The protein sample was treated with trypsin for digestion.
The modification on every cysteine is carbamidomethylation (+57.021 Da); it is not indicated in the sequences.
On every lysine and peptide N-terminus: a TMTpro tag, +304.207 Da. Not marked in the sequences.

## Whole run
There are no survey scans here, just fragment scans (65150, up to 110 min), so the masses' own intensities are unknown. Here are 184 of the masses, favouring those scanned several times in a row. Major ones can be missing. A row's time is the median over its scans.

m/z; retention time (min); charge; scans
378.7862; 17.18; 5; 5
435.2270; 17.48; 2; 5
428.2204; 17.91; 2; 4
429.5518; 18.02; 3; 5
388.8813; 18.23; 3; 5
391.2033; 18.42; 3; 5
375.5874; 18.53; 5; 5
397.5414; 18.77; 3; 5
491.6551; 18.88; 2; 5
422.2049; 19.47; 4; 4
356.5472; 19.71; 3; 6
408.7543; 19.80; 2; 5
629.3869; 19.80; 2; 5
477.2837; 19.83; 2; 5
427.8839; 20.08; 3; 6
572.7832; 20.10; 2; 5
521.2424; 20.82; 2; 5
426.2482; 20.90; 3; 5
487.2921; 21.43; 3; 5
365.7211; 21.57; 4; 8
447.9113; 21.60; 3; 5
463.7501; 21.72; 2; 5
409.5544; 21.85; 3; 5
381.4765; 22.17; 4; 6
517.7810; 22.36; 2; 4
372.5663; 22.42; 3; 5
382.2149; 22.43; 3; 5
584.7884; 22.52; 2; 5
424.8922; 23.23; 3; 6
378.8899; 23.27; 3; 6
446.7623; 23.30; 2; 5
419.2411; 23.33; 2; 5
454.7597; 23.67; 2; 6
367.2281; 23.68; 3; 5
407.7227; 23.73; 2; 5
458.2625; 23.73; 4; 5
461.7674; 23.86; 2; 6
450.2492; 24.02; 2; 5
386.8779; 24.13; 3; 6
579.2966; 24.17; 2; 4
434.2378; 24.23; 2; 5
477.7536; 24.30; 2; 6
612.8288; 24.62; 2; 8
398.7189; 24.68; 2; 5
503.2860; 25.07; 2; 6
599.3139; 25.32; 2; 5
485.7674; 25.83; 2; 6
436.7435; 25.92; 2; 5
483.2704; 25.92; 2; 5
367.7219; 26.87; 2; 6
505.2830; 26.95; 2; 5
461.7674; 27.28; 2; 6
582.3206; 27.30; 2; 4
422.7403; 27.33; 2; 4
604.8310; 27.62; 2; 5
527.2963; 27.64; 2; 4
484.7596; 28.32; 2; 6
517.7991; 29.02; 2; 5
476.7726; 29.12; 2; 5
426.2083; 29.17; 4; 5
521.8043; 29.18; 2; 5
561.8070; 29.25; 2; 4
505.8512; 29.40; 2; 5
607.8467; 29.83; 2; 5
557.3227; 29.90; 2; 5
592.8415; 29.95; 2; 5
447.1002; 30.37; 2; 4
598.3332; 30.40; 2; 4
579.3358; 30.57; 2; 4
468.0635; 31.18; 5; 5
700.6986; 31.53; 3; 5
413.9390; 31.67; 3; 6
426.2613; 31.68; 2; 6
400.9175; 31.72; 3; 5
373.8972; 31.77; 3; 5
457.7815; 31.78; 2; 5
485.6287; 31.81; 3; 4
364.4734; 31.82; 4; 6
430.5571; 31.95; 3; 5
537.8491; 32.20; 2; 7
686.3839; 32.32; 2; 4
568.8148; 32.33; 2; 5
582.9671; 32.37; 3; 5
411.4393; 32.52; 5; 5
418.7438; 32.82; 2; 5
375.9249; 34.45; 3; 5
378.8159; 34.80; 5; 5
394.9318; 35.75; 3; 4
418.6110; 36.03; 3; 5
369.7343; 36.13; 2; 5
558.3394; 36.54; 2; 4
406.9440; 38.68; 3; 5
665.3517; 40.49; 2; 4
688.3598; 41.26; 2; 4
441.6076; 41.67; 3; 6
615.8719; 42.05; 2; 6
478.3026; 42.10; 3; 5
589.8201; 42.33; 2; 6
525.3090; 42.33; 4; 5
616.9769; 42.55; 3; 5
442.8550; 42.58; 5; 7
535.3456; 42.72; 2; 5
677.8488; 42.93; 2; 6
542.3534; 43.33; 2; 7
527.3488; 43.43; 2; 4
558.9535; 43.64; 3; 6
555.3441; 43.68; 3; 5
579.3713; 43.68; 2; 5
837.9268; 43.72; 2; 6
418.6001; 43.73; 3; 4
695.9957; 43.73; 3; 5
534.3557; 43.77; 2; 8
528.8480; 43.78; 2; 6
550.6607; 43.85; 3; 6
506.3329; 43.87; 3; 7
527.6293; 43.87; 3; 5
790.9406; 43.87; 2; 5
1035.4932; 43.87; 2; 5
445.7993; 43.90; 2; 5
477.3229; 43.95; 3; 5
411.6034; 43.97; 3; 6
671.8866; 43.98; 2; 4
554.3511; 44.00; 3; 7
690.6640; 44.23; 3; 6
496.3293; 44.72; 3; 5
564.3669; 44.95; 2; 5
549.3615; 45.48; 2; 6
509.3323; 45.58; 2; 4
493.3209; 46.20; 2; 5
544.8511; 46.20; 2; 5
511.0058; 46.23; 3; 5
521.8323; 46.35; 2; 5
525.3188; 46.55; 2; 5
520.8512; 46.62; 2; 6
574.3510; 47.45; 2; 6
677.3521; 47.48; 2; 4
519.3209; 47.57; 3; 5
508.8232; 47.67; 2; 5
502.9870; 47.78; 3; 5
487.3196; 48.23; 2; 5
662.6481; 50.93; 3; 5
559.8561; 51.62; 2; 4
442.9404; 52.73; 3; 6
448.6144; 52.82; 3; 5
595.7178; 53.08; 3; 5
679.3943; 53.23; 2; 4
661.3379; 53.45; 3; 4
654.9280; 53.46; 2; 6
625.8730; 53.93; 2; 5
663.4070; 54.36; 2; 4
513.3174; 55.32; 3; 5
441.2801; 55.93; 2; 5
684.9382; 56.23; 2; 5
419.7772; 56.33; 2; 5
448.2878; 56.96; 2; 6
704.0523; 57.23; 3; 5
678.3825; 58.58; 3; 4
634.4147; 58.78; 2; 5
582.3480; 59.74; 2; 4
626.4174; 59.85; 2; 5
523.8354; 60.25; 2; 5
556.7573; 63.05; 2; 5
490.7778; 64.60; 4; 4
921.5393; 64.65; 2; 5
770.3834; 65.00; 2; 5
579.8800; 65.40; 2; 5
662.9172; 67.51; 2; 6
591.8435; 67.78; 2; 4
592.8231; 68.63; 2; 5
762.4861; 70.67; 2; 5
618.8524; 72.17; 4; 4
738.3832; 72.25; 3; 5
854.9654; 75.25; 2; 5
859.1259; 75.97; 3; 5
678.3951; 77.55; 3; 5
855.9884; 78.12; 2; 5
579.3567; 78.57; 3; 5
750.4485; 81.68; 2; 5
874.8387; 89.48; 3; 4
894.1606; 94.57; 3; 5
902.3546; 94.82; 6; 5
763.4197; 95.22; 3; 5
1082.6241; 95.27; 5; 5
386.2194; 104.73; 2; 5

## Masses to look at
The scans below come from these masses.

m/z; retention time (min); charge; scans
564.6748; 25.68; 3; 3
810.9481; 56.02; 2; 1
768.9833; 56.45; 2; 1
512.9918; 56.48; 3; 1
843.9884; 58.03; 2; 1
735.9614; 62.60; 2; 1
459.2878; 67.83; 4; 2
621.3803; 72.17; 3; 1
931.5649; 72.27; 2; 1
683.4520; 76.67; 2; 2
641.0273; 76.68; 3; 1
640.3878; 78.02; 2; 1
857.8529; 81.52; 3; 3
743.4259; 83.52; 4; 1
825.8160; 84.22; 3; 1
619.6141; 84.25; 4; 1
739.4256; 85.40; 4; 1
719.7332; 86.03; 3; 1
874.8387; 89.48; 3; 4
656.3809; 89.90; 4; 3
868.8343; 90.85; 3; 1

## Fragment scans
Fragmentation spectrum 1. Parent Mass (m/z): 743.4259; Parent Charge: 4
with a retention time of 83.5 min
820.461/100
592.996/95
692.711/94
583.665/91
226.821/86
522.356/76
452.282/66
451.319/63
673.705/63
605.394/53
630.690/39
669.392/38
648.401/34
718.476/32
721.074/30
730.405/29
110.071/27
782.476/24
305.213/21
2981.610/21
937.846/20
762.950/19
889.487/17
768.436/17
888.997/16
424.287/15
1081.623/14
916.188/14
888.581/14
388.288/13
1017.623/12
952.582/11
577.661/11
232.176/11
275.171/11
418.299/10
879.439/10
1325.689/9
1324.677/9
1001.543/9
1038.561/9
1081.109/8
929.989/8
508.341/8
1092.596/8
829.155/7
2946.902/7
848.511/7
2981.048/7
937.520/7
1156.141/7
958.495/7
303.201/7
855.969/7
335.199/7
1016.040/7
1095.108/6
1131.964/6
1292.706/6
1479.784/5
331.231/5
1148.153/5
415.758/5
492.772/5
Fragment ions:
ion	m/z
y1 +K	451.32
y2 +A	522.36
y3 +M[+15.9949]	669.39
y3^2	335.20
y4 +L	782.48
y6 +GI	952.58
y7 +E	1081.62
b1 +F	452.28
b3 +PV	648.40
b5 +IS	848.51
b7 +ED	1092.60
b8^2 +K	762.95
b9^2 +D	820.46
b10^2 +H	889.00
b10^3	593.00
b11^3 +I	630.69
b12^3 +E	673.71
b13^2 +G	1038.56
b13^3	692.71
b14^2 +I	1095.11
b14^3	730.41
y3-CH4SO	605.39
y3-CH4SO^2	303.20
y4-CH4SO	718.48
y6-CH4SO	888.58
y7-CH4SO	1017.62
b12-NH3^2	1001.54
a1	424.29
immonium H	110.07
tag ion	305.21
Proposed sequence: FPVISEDKDHIEGILM[+15.9949]AK (0.99)

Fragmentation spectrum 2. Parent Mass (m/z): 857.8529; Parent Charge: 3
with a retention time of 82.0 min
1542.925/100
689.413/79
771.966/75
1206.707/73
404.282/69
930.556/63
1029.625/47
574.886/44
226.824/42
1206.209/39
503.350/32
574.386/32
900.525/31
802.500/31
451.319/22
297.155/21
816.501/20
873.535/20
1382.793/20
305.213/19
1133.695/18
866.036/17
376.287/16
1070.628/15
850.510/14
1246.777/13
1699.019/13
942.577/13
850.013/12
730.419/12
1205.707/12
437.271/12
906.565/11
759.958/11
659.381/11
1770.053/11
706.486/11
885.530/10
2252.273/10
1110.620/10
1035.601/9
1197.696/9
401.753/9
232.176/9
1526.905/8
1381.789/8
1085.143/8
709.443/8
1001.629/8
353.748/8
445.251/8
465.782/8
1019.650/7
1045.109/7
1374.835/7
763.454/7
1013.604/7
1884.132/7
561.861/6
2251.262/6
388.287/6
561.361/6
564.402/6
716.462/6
Fragment ions:
ion	m/z
y1 +K	451.32
y3 +VR	706.49
y3^2	353.75
y5 +AE	906.57
y6 +I	1019.65
y7 +N	1133.70
y8 +I	1246.78
y9 +Q	1374.84
y11 +PA	1542.93
y11^2	771.97
y13 +GV	1699.02
y13^2	850.01
y14 +A	1770.05
y14^2	885.53
b1 +V	404.28
b2 +V	503.35
b3 +A	574.39
b4 +D	689.41
b5 +I	802.50
b6 +A	873.54
b7 +G	930.56
b8 +V	1029.63
y11-NH3^2	763.45
a1	376.29
a8	1001.63
internal-PAQ	297.16
tag ion	305.21
y13^2 13C	850.51
Proposed sequence: VVADIAGVPAQINIAEVRK (0.99)

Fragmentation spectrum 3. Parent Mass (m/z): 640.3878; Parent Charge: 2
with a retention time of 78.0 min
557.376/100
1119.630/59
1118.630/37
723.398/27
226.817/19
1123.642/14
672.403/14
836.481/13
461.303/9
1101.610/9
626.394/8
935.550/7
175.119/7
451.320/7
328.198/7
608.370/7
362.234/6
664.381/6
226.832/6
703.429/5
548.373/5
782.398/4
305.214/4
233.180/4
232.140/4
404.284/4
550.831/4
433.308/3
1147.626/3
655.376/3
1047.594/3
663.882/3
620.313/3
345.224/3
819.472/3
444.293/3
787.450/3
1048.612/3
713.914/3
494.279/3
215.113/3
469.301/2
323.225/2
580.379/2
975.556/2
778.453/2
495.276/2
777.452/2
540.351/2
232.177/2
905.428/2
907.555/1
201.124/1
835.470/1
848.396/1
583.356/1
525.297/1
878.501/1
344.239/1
Fragment ions:
ion	m/z
y1 +R	175.12
y2 +G	232.14
y3 +L	345.22
y4 +V	444.29
y5 +L	557.38
y6 +N[+0.9840]	672.40
y7 +F	819.47
b1 +G	362.23
b2 +V	461.30
b3 +F	608.37
b4 +N[+0.9840]	723.40
b5 +L	836.48
b6 +V	935.55
y2-NH3	215.11
y3-NH3	328.20
y5-NH3	540.35
y6-NH3	655.38
a2	433.31
a3	580.38
a6	907.56
tag ion	305.21
Proposed sequence: GVFN[+0.9840]LVLGR (0.99)

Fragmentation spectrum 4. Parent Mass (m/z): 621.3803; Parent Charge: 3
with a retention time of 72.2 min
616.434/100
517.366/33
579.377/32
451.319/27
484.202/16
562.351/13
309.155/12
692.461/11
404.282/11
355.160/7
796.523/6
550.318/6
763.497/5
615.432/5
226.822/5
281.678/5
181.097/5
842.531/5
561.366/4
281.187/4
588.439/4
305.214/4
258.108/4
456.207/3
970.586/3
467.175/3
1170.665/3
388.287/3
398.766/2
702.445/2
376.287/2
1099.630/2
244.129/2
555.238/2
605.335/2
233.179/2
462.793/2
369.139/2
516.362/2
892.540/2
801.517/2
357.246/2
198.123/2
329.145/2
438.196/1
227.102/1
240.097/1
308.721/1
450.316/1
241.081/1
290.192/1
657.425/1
Fragment ions:
ion	m/z
y1 +K	451.32
y2 +Q	579.38
y2^2	290.19
y3 +I	692.46
y4 +A	763.50
y5 +E	892.54
b1 +V	404.28
b2 +L	517.37
b3 +V	616.43
b5 +PT[+27.9949]	842.53
b6 +Q	970.59
b7 +E	1099.63
b8 +A	1170.67
y2-H2O	561.37
y2-NH3	562.35
y2-NH3^2	281.68
a1	376.29
a3	588.44
internal-PT[+27.9949]	227.10
internal-T[+27.9949]Q-H2O	240.10
internal-T[+27.9949]Q	258.11
internal-QEA	329.15
internal-PT[+27.9949]Q	355.16
internal-PT[+27.9949]QE	484.20
internal-PT[+27.9949]QEA	555.24
tag ion	305.21
Proposed sequence: VLVPT[+27.9949]QEAIQK (0.90)

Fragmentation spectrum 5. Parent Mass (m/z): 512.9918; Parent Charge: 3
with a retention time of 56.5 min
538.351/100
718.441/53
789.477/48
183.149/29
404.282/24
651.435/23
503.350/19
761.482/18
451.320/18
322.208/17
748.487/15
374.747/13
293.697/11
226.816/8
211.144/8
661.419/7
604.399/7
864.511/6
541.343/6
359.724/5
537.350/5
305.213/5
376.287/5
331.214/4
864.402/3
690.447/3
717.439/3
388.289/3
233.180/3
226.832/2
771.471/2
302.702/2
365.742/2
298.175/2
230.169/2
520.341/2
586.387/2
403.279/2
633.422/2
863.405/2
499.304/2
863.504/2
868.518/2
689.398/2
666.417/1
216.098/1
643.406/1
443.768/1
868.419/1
Fragment ions:
ion	m/z
y1 +K	451.32
y2 +S	538.35
y3 +I	651.44
y4 +P	748.49
y4^2	374.75
b1 +V	404.28
b2 +V	503.35
b3 +T	604.40
b4 +G	661.42
b5 +G	718.44
b6 +A	789.48
y2-H2O	520.34
y3-H2O	633.42
y4-H2O^2	365.74
b3-H2O	586.39
b4-H2O	643.41
b6-H2O	771.47
b7-H2O	868.52
a1	376.29
a5	690.45
a6	761.48
internal-PI-CO	183.15
internal-PI	211.14
internal-TGG	216.10
internal-PIS	298.18
tag ion	305.21
Proposed sequence: VVTGGAPISK (0.99)

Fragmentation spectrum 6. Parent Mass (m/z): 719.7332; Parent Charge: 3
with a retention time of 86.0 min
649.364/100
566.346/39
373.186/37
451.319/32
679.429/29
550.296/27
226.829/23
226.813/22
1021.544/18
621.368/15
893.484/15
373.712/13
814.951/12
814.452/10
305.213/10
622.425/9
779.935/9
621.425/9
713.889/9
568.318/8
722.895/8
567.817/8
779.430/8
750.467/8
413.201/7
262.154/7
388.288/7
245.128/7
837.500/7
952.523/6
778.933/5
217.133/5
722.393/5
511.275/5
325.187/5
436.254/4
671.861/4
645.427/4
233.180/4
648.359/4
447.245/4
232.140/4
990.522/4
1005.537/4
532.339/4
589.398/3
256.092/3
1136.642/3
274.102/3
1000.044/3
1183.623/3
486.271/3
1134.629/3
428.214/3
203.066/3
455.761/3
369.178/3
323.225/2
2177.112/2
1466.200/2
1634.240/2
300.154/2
Fragment ions:
ion	m/z
y1 +K	451.32
y2 +D	566.35
y3 +L	679.43
y4 +A	750.47
y5 +S	837.50
y6 +D	952.52
y8 +LA	1136.64
b1 +M	436.25
b2 +N	550.30
b3 +V	649.36
b5 +PF	893.48
b6 +Q	1021.54
b7 +L	1134.63
a3	621.37
internal-DS	203.07
internal-PF-CO	217.13
internal-PF	245.13
internal-ADS-H2O	256.09
internal-ADS	274.10
internal-LAD	300.15
internal-PFQ	373.19
internal-QLAD	428.21
internal-PFQL	486.27
tag ion	305.21
Proposed sequence: MNVPFQLADSALDK (0.99)

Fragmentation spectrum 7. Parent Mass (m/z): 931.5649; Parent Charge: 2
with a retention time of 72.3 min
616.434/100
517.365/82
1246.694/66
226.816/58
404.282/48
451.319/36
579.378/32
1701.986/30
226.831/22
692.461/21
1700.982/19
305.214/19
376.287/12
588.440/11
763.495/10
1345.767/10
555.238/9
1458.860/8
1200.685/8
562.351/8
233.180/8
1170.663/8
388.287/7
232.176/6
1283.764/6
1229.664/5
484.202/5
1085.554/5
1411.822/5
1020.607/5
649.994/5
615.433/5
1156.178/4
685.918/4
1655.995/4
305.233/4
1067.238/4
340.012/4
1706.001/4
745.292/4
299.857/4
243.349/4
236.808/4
The same neutral mass as scan 4, in a different charge state and at about the same time. The peaks in common include that scan's b1, b2, b3, b8, y1, y2, y3 and y4.
Fragment ions:
ion	m/z
y1 +K	451.32
y2 +Q	579.38
y3 +I	692.46
y4 +A	763.50
y6 +QE	1020.61
y8 +PT[+27.9949]	1246.69
y9 +V	1345.77
y10 +L	1458.86
b1 +V	404.28
b2 +L	517.37
b3 +V	616.43
b8	1170.66
b9 +I	1283.76
b10 +Q	1411.82
y2-NH3	562.35
y8-NH3	1229.66
a1	376.29
a3	588.44
internal-PT[+27.9949]QE	484.20
internal-PT[+27.9949]QEA	555.24
tag ion	305.21
Proposed sequence: VLVPT[+27.9949]QEAIQK (0.85); another sequence or form (0.15)

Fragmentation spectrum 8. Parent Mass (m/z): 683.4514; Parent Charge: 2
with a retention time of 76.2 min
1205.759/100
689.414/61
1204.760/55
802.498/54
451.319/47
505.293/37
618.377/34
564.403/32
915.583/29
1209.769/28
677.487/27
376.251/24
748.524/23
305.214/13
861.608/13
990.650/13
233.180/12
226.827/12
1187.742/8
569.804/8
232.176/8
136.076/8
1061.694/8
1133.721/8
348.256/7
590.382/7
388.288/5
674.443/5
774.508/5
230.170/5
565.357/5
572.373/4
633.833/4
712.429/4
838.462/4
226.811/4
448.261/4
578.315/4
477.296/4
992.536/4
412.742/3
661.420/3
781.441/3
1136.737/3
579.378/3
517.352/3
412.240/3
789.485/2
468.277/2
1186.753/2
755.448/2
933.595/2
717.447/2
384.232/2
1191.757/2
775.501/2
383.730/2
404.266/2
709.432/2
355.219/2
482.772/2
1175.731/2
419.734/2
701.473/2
Fragment ions:
ion	m/z
y1 +K	451.32
y2 +L	564.40
y3 +L	677.49
y4 +A	748.52
y5 +L	861.61
y6 +E	990.65
b1 +A	376.25
b2 +E	505.29
b3 +L	618.38
b4 +A	689.41
b5 +L	802.50
b6 +L	915.58
a1	348.26
a2	477.30
a3	590.38
a4	661.42
a5	774.51
precursor-H2O^2	674.44
tag ion	305.21
Proposed sequence: AELALLK (0.99)

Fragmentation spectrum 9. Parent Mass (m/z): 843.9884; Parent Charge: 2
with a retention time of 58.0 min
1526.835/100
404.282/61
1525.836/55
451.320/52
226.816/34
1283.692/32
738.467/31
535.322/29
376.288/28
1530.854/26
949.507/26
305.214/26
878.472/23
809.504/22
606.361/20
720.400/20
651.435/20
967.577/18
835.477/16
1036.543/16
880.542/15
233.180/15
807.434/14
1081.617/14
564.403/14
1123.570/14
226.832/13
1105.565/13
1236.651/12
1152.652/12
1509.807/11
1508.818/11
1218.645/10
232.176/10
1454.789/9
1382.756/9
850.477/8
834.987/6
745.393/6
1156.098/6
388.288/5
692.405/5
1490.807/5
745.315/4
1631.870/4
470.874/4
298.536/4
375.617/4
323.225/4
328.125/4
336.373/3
Fragment ions:
ion	m/z
y1 +K	451.32
y2 +L	564.40
y3 +S	651.44
y4 +S	738.47
y5 +A	809.50
y6 +A	880.54
y7 +S	967.58
y8 +N	1081.62
y9 +A	1152.65
y10 +M	1283.69
b1 +V	404.28
b2 +M	535.32
b3 +A	606.36
b4 +N	720.40
b5 +S	807.43
b6 +A	878.47
b7 +A	949.51
b8 +S	1036.54
b9 +S	1123.57
b10 +L	1236.65
b9-H2O	1105.57
b10-H2O	1218.65
a1	376.29
a4	692.41
a6	850.48
precursor-H2O^2	834.99
precursor-NH3^2	835.48
tag ion	305.21
Proposed sequence: VMANSAASSLK (0.99)

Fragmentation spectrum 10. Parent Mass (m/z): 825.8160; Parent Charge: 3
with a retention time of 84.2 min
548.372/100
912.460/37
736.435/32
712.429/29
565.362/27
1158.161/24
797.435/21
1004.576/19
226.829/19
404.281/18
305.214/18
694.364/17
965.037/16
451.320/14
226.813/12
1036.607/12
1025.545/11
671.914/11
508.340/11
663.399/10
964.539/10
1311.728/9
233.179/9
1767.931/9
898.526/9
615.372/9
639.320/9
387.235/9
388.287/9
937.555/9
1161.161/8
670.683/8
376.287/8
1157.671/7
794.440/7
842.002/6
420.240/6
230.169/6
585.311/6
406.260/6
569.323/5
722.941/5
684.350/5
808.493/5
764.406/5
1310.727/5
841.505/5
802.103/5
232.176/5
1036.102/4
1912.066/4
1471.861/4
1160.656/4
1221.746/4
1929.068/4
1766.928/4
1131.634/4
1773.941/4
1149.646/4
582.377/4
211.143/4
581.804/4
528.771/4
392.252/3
Fragment ions:
ion	m/z
y1 +K	451.32
y2 +P	548.37
y3 +D	663.40
y4 +M	794.44
y6 +PL	1004.58
b1 +T	406.26
b2 +Y	569.32
b4 +LD	797.44
b5^2 +K	615.37
b6^2 +L	671.91
b7 +E	1471.86
b7^2	736.44
b9^2 +PL	841.51
b11^2 +MD	964.54
tag ion	305.21
b9^2 13C	842.00
b11^2 13C	965.04
Proposed sequence: TYLDKLEPLMDPK (0.99)
Probable co-eluting peptide: DYTLDIHDENGKAPLLSVFGGK (4+), giving y2 508.34, y3 565.36, b3 684.35, y4 712.43, y6 898.53, b5 912.46, b6 1025.55, y9 1221.75

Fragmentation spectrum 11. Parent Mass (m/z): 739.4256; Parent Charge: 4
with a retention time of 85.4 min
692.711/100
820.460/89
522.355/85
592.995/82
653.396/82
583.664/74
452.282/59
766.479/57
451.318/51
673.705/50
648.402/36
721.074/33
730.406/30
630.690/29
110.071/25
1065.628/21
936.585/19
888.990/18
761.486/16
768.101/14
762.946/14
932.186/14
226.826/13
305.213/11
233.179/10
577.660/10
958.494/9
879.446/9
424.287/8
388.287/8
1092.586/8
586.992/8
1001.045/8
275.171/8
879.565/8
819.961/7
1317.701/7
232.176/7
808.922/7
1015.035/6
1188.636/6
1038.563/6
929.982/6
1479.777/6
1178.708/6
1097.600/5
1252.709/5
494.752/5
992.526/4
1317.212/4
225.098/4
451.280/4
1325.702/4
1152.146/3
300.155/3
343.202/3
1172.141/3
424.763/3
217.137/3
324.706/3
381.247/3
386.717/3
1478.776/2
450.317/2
Against scan 1, this peptide measures about 16.00 Da lighter. The peaks in common include scan 1's b10^3, b11^3, b12^3, b13^2, b13^3, b14^3, y1 and y2. Shifted by that mass: scan 1's y3 to 653.40, y4 to 766.48, y6 to 936.59, y7 to 1065.63.
Fragment ions:
ion	m/z
y1 +K	451.32
y2 +A	522.36
y3 +M	653.40
y4 +L	766.48
y5 +I	879.57
y6 +G	936.59
y7 +E	1065.63
y8 +I	1178.71
y14^2	1097.60
b1 +F	452.28
b3 +PV	648.40
b4 +I	761.49
b7 +SED	1092.59
b8^2 +K	762.95
b9^2 +D	820.46
b10^2 +H	888.99
b10^3	593.00
b11^3 +I	630.69
b12^3 +E	673.71
b13^2 +G	1038.56
b13^3	692.71
b14^3 +I	730.41
b15^3 +L	768.10
b12-H2O^2	1001.05
a1	424.29
internal-IEG	300.16
immonium H	110.07
tag ion	305.21
Proposed sequence: FPVISEDKDHIEGILMAK (0.99)

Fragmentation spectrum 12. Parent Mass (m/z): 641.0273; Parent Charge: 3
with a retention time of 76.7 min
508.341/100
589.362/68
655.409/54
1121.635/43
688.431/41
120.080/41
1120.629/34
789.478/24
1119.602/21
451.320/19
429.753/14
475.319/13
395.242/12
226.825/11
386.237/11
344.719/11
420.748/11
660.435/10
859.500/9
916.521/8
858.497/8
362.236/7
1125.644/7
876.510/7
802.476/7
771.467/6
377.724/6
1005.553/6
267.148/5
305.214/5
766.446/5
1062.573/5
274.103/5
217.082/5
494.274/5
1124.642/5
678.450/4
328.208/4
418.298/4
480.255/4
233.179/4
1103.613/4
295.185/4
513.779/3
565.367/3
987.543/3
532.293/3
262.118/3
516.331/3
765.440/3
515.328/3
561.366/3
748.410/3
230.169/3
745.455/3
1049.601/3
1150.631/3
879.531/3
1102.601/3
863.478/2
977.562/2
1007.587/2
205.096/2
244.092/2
Fragment ions:
ion	m/z
y1 +K	451.32
y2 +G	508.34
y3 +F	655.41
y3^2	328.21
y4 +F	802.48
y5 +G	859.50
y6 +G	916.52
b1 +G	362.24
b2 +L	475.32
b3 +N	589.36
b4 +V	688.43
b5 +T	789.48
b6 +S	876.51
b7 +E	1005.55
b8 +G	1062.57
b9 +G	1119.60
b5-H2O	771.47
b6-H2O	858.50
b7-H2O	987.54
a3	561.37
a4	660.44
a7	977.56
internal-GF	205.10
internal-SE	217.08
internal-EGG	244.09
internal-GGF	262.12
internal-SEG	274.10
immonium F	120.08
tag ion	305.21
Proposed sequence: GLNVTSEGGFFGK (0.99)

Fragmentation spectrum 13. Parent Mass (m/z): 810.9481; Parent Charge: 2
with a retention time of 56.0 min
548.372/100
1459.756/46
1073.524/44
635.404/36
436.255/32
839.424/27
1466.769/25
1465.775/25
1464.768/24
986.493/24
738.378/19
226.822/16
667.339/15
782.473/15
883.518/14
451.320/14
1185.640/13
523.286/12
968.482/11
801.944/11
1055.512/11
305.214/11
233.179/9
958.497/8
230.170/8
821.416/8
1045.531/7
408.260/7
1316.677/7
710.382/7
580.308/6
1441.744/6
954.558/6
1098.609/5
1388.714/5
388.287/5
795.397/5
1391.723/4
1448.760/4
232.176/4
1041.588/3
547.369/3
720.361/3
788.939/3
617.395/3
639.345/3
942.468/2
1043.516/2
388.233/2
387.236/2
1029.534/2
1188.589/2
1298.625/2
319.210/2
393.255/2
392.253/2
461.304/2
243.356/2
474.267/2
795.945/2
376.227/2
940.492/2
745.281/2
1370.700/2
Fragment ions:
ion	m/z
y1 +K	451.32
y2 +P	548.37
y3 +S	635.40
y4 +F	782.47
y5 +T	883.52
y6 +A	954.56
y7 +S	1041.59
y8 +G	1098.61
y9 +S	1185.64
b1 +M	436.26
b2 +S	523.29
b3 +G	580.31
b4 +S	667.34
b5 +A	738.38
b6 +T	839.42
b7 +F	986.49
b8 +S	1073.52
y3-H2O	617.40
b5-H2O	720.36
b6-H2O	821.42
b7-H2O	968.48
b8-H2O	1055.51
a1	408.26
a4	639.35
a5	710.38
a7	958.50
a8	1045.53
precursor-H2O^2	801.94
tag ion	305.21
Proposed sequence: MSGSATFSPK (0.99)

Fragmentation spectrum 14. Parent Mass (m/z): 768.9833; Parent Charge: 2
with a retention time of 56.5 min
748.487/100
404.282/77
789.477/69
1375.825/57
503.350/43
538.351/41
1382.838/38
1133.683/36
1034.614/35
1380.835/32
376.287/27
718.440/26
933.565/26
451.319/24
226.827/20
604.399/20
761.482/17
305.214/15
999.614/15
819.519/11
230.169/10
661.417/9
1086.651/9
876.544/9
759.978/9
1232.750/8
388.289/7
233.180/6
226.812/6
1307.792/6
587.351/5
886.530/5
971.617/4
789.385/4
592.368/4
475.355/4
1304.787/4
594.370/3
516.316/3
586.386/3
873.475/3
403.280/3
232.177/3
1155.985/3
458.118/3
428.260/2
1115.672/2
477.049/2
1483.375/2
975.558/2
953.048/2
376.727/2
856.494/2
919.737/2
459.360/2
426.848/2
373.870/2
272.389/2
Same neutral mass as scan 5, in a different charge state and at about the same time. Shared peaks include that scan's b2, b3, b4, b5, b6, y1, y2 and y4.
Fragment ions:
ion	m/z
y1 +K	451.32
y2 +S	538.35
y4 +PI	748.49
y5 +A	819.52
y6 +G	876.54
y7 +G	933.57
y8 +T	1034.61
y9 +V	1133.68
b1 +V	404.28
b2 +V	503.35
b3 +T	604.40
b4 +G	661.42
b5 +G	718.44
b6 +A	789.48
b7 +P	886.53
b8 +I	999.61
b9 +S	1086.65
y9-H2O	1115.67
b3-H2O	586.39
a1	376.29
a2	475.36
a6	761.48
a8	971.62
precursor-H2O^2	759.98
tag ion	305.21
Proposed sequence: VVTGGAPISK (0.99)

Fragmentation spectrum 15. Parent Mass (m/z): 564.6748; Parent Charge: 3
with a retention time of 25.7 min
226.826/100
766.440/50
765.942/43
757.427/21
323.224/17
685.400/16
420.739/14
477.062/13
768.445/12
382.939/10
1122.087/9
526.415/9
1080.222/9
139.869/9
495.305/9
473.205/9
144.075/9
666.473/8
Fragment ions: -
Proposed sequence: unknown

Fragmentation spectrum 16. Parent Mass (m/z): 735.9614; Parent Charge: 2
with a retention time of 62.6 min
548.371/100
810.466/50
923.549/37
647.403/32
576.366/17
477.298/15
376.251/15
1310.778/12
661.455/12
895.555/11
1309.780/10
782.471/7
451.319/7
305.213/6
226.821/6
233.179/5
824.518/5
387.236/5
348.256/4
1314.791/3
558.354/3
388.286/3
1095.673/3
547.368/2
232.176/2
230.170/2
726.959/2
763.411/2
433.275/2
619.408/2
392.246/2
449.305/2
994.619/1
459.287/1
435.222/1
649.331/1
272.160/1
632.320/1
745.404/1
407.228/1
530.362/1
Fragment ions:
ion	m/z
y1 +K	451.32
y2 +P	548.37
y3 +I	661.46
y4 +Y	824.52
y5 +A	895.56
y6 +V	994.62
y7 +T	1095.67
b1 +A	376.25
b2 +T	477.30
b3 +V	576.37
b4 +A	647.40
b5 +Y	810.47
b6 +I	923.55
y2-H2O	530.36
b2-H2O	459.29
b3-H2O	558.35
a1	348.26
a2	449.31
a4	619.41
a5	782.47
precursor-H2O^2	726.96
internal-TVA	272.16
internal-TVAY	435.22
tag ion	305.21
Proposed sequence: ATVAYIPK (0.99)

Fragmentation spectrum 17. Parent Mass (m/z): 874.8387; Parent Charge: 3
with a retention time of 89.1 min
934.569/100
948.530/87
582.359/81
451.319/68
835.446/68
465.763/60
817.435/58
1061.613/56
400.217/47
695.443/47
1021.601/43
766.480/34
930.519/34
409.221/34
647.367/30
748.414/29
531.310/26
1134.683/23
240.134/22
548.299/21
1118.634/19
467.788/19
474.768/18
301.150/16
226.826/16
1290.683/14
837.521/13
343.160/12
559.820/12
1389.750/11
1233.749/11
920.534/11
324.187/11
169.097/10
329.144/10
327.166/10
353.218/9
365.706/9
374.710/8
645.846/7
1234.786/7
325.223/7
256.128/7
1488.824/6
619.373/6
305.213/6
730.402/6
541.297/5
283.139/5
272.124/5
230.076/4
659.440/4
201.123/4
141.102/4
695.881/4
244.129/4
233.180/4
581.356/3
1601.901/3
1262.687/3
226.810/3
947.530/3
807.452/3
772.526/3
Fragment ions:
ion	m/z
y1 +K	451.32
y2 +M	582.36
y3 +L	695.44
y4 +A	766.48
y5 +A	837.52
y6 +P	934.57
y6^2	467.79
y7 +S	1021.60
y8 +L	1134.68
y9 +V	1233.75
b2 +EN	548.30
b3 +V	647.37
b4 +T	748.41
b5 +S	835.45
b6 +I	948.53
b7 +I	1061.61
b8 +G	1118.63
b10 +N[+0.9840]G	1290.68
b11 +V	1389.75
b12 +V	1488.82
b13 +L	1601.90
b4-H2O	730.40
b5-H2O	817.44
b6-H2O	930.52
a3	619.37
a5	807.45
a6	920.53
a10	1262.69
internal-PA-CO	141.10
internal-PA	169.10
internal-VT	201.12
internal-GN[+0.9840]G	230.08
internal-PAA	240.13
internal-SPA	256.13
internal-N[+0.9840]GV	272.12
internal-SPAA	327.17
internal-GN[+0.9840]GV	329.14
internal-IGN[+0.9840]G	343.16
internal-PAAL	353.22
tag ion	305.21
Proposed sequence: ENVTSIIGN[+0.9840]GVVLSPAALMK (0.95)

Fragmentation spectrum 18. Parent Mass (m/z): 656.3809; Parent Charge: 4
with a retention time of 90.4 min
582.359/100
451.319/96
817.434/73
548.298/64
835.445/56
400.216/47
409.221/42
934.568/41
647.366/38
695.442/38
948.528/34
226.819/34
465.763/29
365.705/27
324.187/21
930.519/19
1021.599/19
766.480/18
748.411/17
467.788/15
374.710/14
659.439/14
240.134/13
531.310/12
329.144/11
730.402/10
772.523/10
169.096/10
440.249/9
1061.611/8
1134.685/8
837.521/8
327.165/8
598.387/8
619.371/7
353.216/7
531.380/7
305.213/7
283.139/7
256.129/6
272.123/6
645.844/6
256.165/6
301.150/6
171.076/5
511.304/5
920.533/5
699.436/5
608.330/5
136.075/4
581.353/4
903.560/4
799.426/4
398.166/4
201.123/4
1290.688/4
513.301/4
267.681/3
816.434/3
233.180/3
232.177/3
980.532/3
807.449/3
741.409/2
Same neutral mass as scan 17, at another charge. Recurring here: scan 17's y2, y3, y4, y5, y6, y6^2, y7 and y8.
Fragment ions:
ion	m/z
y1 +K	451.32
y2 +M	582.36
y3 +L	695.44
y4 +A	766.48
y5 +A	837.52
y6 +P	934.57
y6^2	467.79
y7 +S	1021.60
y7^2	511.30
y8 +L	1134.69
b2 +EN	548.30
b3 +V	647.37
b4 +T	748.41
b5 +S	835.45
b6 +I	948.53
b7 +I	1061.61
b10 +GN[+0.9840]G	1290.69
b4-H2O	730.40
b5-H2O	817.43
b6-H2O	930.52
a3	619.37
a5	807.45
a6	920.53
internal-PA	169.10
internal-VT	201.12
internal-PAA	240.13
internal-SPA	256.13
internal-GVV	256.17
internal-N[+0.9840]GV	272.12
internal-SPAA	327.17
internal-GN[+0.9840]GV	329.14
internal-PAAL	353.22
tag ion	305.21
Proposed sequence: ENVTSIIGN[+0.9840]GVVLSPAALMK (0.95)

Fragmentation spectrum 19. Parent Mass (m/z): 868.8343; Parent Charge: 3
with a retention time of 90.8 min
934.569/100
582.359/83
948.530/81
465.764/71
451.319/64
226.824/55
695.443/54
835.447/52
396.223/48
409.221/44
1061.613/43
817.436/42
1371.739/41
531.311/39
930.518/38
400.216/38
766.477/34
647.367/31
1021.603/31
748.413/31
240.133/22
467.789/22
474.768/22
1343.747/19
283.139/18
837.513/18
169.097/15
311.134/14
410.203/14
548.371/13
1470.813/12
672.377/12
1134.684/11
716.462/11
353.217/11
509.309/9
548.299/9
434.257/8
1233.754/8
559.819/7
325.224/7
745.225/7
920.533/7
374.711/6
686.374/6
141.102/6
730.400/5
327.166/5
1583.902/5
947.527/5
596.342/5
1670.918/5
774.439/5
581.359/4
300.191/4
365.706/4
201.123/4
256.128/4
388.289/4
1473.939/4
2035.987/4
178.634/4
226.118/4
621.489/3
Compared with scan 17, the neutral mass is about 18.01 Da lighter. Recurring here: scan 17's y3, y4, y5, y6, y6^2, y7, y8 and y9. Moved by the same mass: scan 17's b11 to 1371.74, b12 to 1470.81, b13 to 1583.90.
Fragment ions:
ion	m/z
y1 +K	451.32
y2 +M	582.36
y3 +L	695.44
y4 +A	766.48
y5 +A	837.51
y6 +P	934.57
y6^2	467.79
y7 +S	1021.60
y8 +L	1134.68
y9 +V	1233.75
b1 +E	434.26
b2 +N	548.30
b3 +V	647.37
b4 +T	748.41
b5 +S	835.45
b6 +I	948.53
b7 +I	1061.61
b11	1371.74
b12 +V	1470.81
b13 +L	1583.90
b14 +S	1670.92
y16-NH3^2	920.53
b4-H2O	730.40
b5-H2O	817.44
b6-H2O	930.52
a11	1343.75
internal-PA-CO	141.10
internal-PA	169.10
internal-VT	201.12
internal-PAA	240.13
internal-SPA	256.13
internal-VLS	300.19
internal-GN[-17.0265]GV	311.13
internal-SPAA	327.17
internal-PAAL	353.22
Proposed sequence: ENVTSIIGN[-17.0265]GVVLSPAALMK (0.70); another sequence or form (0.30)

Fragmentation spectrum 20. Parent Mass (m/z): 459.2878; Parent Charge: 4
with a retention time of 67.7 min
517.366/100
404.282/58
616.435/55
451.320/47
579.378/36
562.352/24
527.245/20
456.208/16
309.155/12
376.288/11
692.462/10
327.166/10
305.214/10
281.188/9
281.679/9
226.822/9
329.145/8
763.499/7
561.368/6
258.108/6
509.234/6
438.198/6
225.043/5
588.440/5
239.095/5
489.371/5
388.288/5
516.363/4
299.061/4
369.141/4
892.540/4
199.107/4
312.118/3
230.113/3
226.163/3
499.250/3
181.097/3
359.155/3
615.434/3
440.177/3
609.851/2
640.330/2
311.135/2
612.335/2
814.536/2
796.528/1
Compared with scan 7, this peptide measures about 27.99 Da lighter. Shared peaks include that scan's b1, b2, b3, y1, y2, y3 and y4.
Fragment ions:
ion	m/z
y1 +K	451.32
y1^2	226.16
y2 +Q	579.38
y3 +I	692.46
y4 +A	763.50
y5 +E	892.54
y8^2 +PTQ	609.85
b1 +V	404.28
b2 +L	517.37
b3 +V	616.44
b5 +PT	814.54
y2-H2O	561.37
y2-NH3	562.35
y2-NH3^2	281.68
b5-H2O	796.53
a1	376.29
a2	489.37
a3	588.44
internal-PT-H2O	181.10
internal-PT	199.11
internal-TQ	230.11
internal-QE	258.11
internal-PTQ-H2O	309.16
internal-QEA-H2O	311.14
internal-PTQ	327.17
internal-QEA	329.15
internal-TQE	359.16
internal-PTQE	456.21
internal-PTQEA	527.25
internal-PTQEAI	640.33
tag ion	305.21
Proposed sequence: VLVPTQEAIQK (0.99)

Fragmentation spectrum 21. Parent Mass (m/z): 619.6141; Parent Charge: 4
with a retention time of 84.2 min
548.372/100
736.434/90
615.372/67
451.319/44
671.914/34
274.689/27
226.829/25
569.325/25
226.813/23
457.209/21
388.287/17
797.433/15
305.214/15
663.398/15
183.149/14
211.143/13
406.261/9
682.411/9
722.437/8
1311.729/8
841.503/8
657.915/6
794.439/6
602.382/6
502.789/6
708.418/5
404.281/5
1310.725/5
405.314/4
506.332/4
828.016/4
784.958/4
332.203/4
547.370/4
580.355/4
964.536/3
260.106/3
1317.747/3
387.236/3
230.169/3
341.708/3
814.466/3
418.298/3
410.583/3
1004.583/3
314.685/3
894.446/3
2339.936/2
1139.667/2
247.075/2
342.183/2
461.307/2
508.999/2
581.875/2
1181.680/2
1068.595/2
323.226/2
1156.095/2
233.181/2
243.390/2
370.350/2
The same neutral mass as scan 10, at another charge and at about the same time. Recurring here: that scan's b7^2, b9^2, b11^2, y1, y2, y3, y4 and y6.
Fragment ions:
ion	m/z
y1 +K	451.32
y2 +P	548.37
y2^2	274.69
y3 +D	663.40
y3^2	332.20
y4 +M	794.44
y6 +PL	1004.58
y6^2	502.79
b1 +T	406.26
b2 +Y	569.33
b3 +L	682.41
b4 +D	797.43
b5^2 +K	615.37
b6^2 +L	671.91
b7^2 +E	736.43
b8^2 +P	784.96
b9^2 +L	841.50
b11^2 +MD	964.54
internal-PL-CO	183.15
internal-PL	211.14
internal-MD	247.08
internal-PLM	342.18
internal-PLMD	457.21
tag ion	305.21
Proposed sequence: TYLDKLEPLMDPK (0.99)

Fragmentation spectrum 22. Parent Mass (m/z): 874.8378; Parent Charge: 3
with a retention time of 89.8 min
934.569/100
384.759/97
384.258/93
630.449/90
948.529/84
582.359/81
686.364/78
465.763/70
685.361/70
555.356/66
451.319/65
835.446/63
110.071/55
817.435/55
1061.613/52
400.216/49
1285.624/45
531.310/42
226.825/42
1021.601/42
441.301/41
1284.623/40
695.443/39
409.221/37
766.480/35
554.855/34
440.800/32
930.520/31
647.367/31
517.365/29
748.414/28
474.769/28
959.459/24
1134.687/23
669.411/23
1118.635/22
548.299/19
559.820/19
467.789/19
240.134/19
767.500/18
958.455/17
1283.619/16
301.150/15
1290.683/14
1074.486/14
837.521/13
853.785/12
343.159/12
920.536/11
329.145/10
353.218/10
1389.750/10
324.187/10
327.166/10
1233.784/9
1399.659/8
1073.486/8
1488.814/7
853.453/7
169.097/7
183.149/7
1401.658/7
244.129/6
Same precursor as scan 17. Shared peaks include scan 17's y2, y3, y4, y5, y6, y6^2, y7 and y8.
Fragment ions:
ion	m/z
y1 +K	451.32
y2 +M	582.36
y3 +L	695.44
y4 +A	766.48
y5 +A	837.52
y6 +P	934.57
y6^2	467.79
y7 +S	1021.60
y8 +L	1134.69
b2 +EN	548.30
b3 +V	647.37
b4 +T	748.41
b5 +S	835.45
b6 +I	948.53
b7 +I	1061.61
b8 +G	1118.64
b10 +N[+0.9840]G	1290.68
b11 +V	1389.75
b12 +V	1488.81
b5-H2O	817.44
b6-H2O	930.52
a6	920.54
internal-PAA	240.13
internal-SPAA	327.17
internal-GN[+0.9840]GV	329.15
internal-IGN[+0.9840]G	343.16
internal-PAAL	353.22
Proposed sequence: ENVTSIIGN[+0.9840]GVVLSPAALMK (0.95)

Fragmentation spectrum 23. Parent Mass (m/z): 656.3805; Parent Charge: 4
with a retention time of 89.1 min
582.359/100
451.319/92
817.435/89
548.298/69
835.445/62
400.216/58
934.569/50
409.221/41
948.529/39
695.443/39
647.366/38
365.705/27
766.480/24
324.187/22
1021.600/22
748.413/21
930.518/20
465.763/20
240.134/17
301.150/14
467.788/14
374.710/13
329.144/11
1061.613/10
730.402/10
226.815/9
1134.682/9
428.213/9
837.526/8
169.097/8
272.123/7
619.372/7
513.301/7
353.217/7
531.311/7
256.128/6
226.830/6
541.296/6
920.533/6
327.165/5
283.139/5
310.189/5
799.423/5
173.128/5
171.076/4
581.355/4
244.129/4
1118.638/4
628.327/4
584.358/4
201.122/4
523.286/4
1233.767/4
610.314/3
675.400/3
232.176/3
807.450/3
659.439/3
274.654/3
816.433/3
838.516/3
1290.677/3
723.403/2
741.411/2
Same neutral mass as scan 22, at another charge. Shared peaks include that scan's y1, y2, y3, y4, y6, y6^2, y7 and y8.
Fragment ions:
ion	m/z
y1 +K	451.32
y2 +M	582.36
y3 +L	695.44
y4 +A	766.48
y6 +PA	934.57
y6^2	467.79
y7 +S	1021.60
y8 +L	1134.68
b2 +EN	548.30
b3 +V	647.37
b4 +T	748.41
b5 +S	835.45
b6 +I	948.53
b7 +I	1061.61
b8 +G	1118.64
b10 +N[+0.9840]G	1290.68
b4-H2O	730.40
b5-H2O	817.44
b6-H2O	930.52
a3	619.37
a5	807.45
a6	920.53
internal-PA	169.10
internal-VT-CO	173.13
internal-VT	201.12
internal-PAA	240.13
internal-SPA	256.13
internal-N[+0.9840]GV	272.12
internal-SPAA	327.17
internal-GN[+0.9840]GV	329.14
internal-PAAL	353.22
Proposed sequence: ENVTSIIGN[+0.9840]GVVLSPAALMK (0.95)

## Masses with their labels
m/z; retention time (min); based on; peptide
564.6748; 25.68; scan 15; unknown
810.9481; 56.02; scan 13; MSGSATFSPK
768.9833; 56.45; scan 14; VVTGGAPISK
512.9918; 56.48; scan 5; VVTGGAPISK
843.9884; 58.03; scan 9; VMANSAASSLK
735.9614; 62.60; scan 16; ATVAYIPK
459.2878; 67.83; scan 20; VLVPTQEAIQK
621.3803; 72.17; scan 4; VLVPT[+27.9949]QEAIQK
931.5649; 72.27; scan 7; VLVPT[+27.9949]QEAIQK
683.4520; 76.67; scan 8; AELALLK
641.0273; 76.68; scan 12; GLNVTSEGGFFGK
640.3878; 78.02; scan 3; GVFN[+0.9840]LVLGR
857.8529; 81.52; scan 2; VVADIAGVPAQINIAEVRK
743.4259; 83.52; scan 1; FPVISEDKDHIEGILM[+15.9949]AK
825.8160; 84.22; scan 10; TYLDKLEPLMDPK
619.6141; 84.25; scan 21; TYLDKLEPLMDPK
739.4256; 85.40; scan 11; FPVISEDKDHIEGILMAK
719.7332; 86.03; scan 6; MNVPFQLADSALDK
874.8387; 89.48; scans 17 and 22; ENVTSIIGN[+0.9840]GVVLSPAALMK
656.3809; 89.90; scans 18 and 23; ENVTSIIGN[+0.9840]GVVLSPAALMK
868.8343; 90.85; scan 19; ENVTSIIGN[-17.0265]GVVLSPAALMK (uncertain)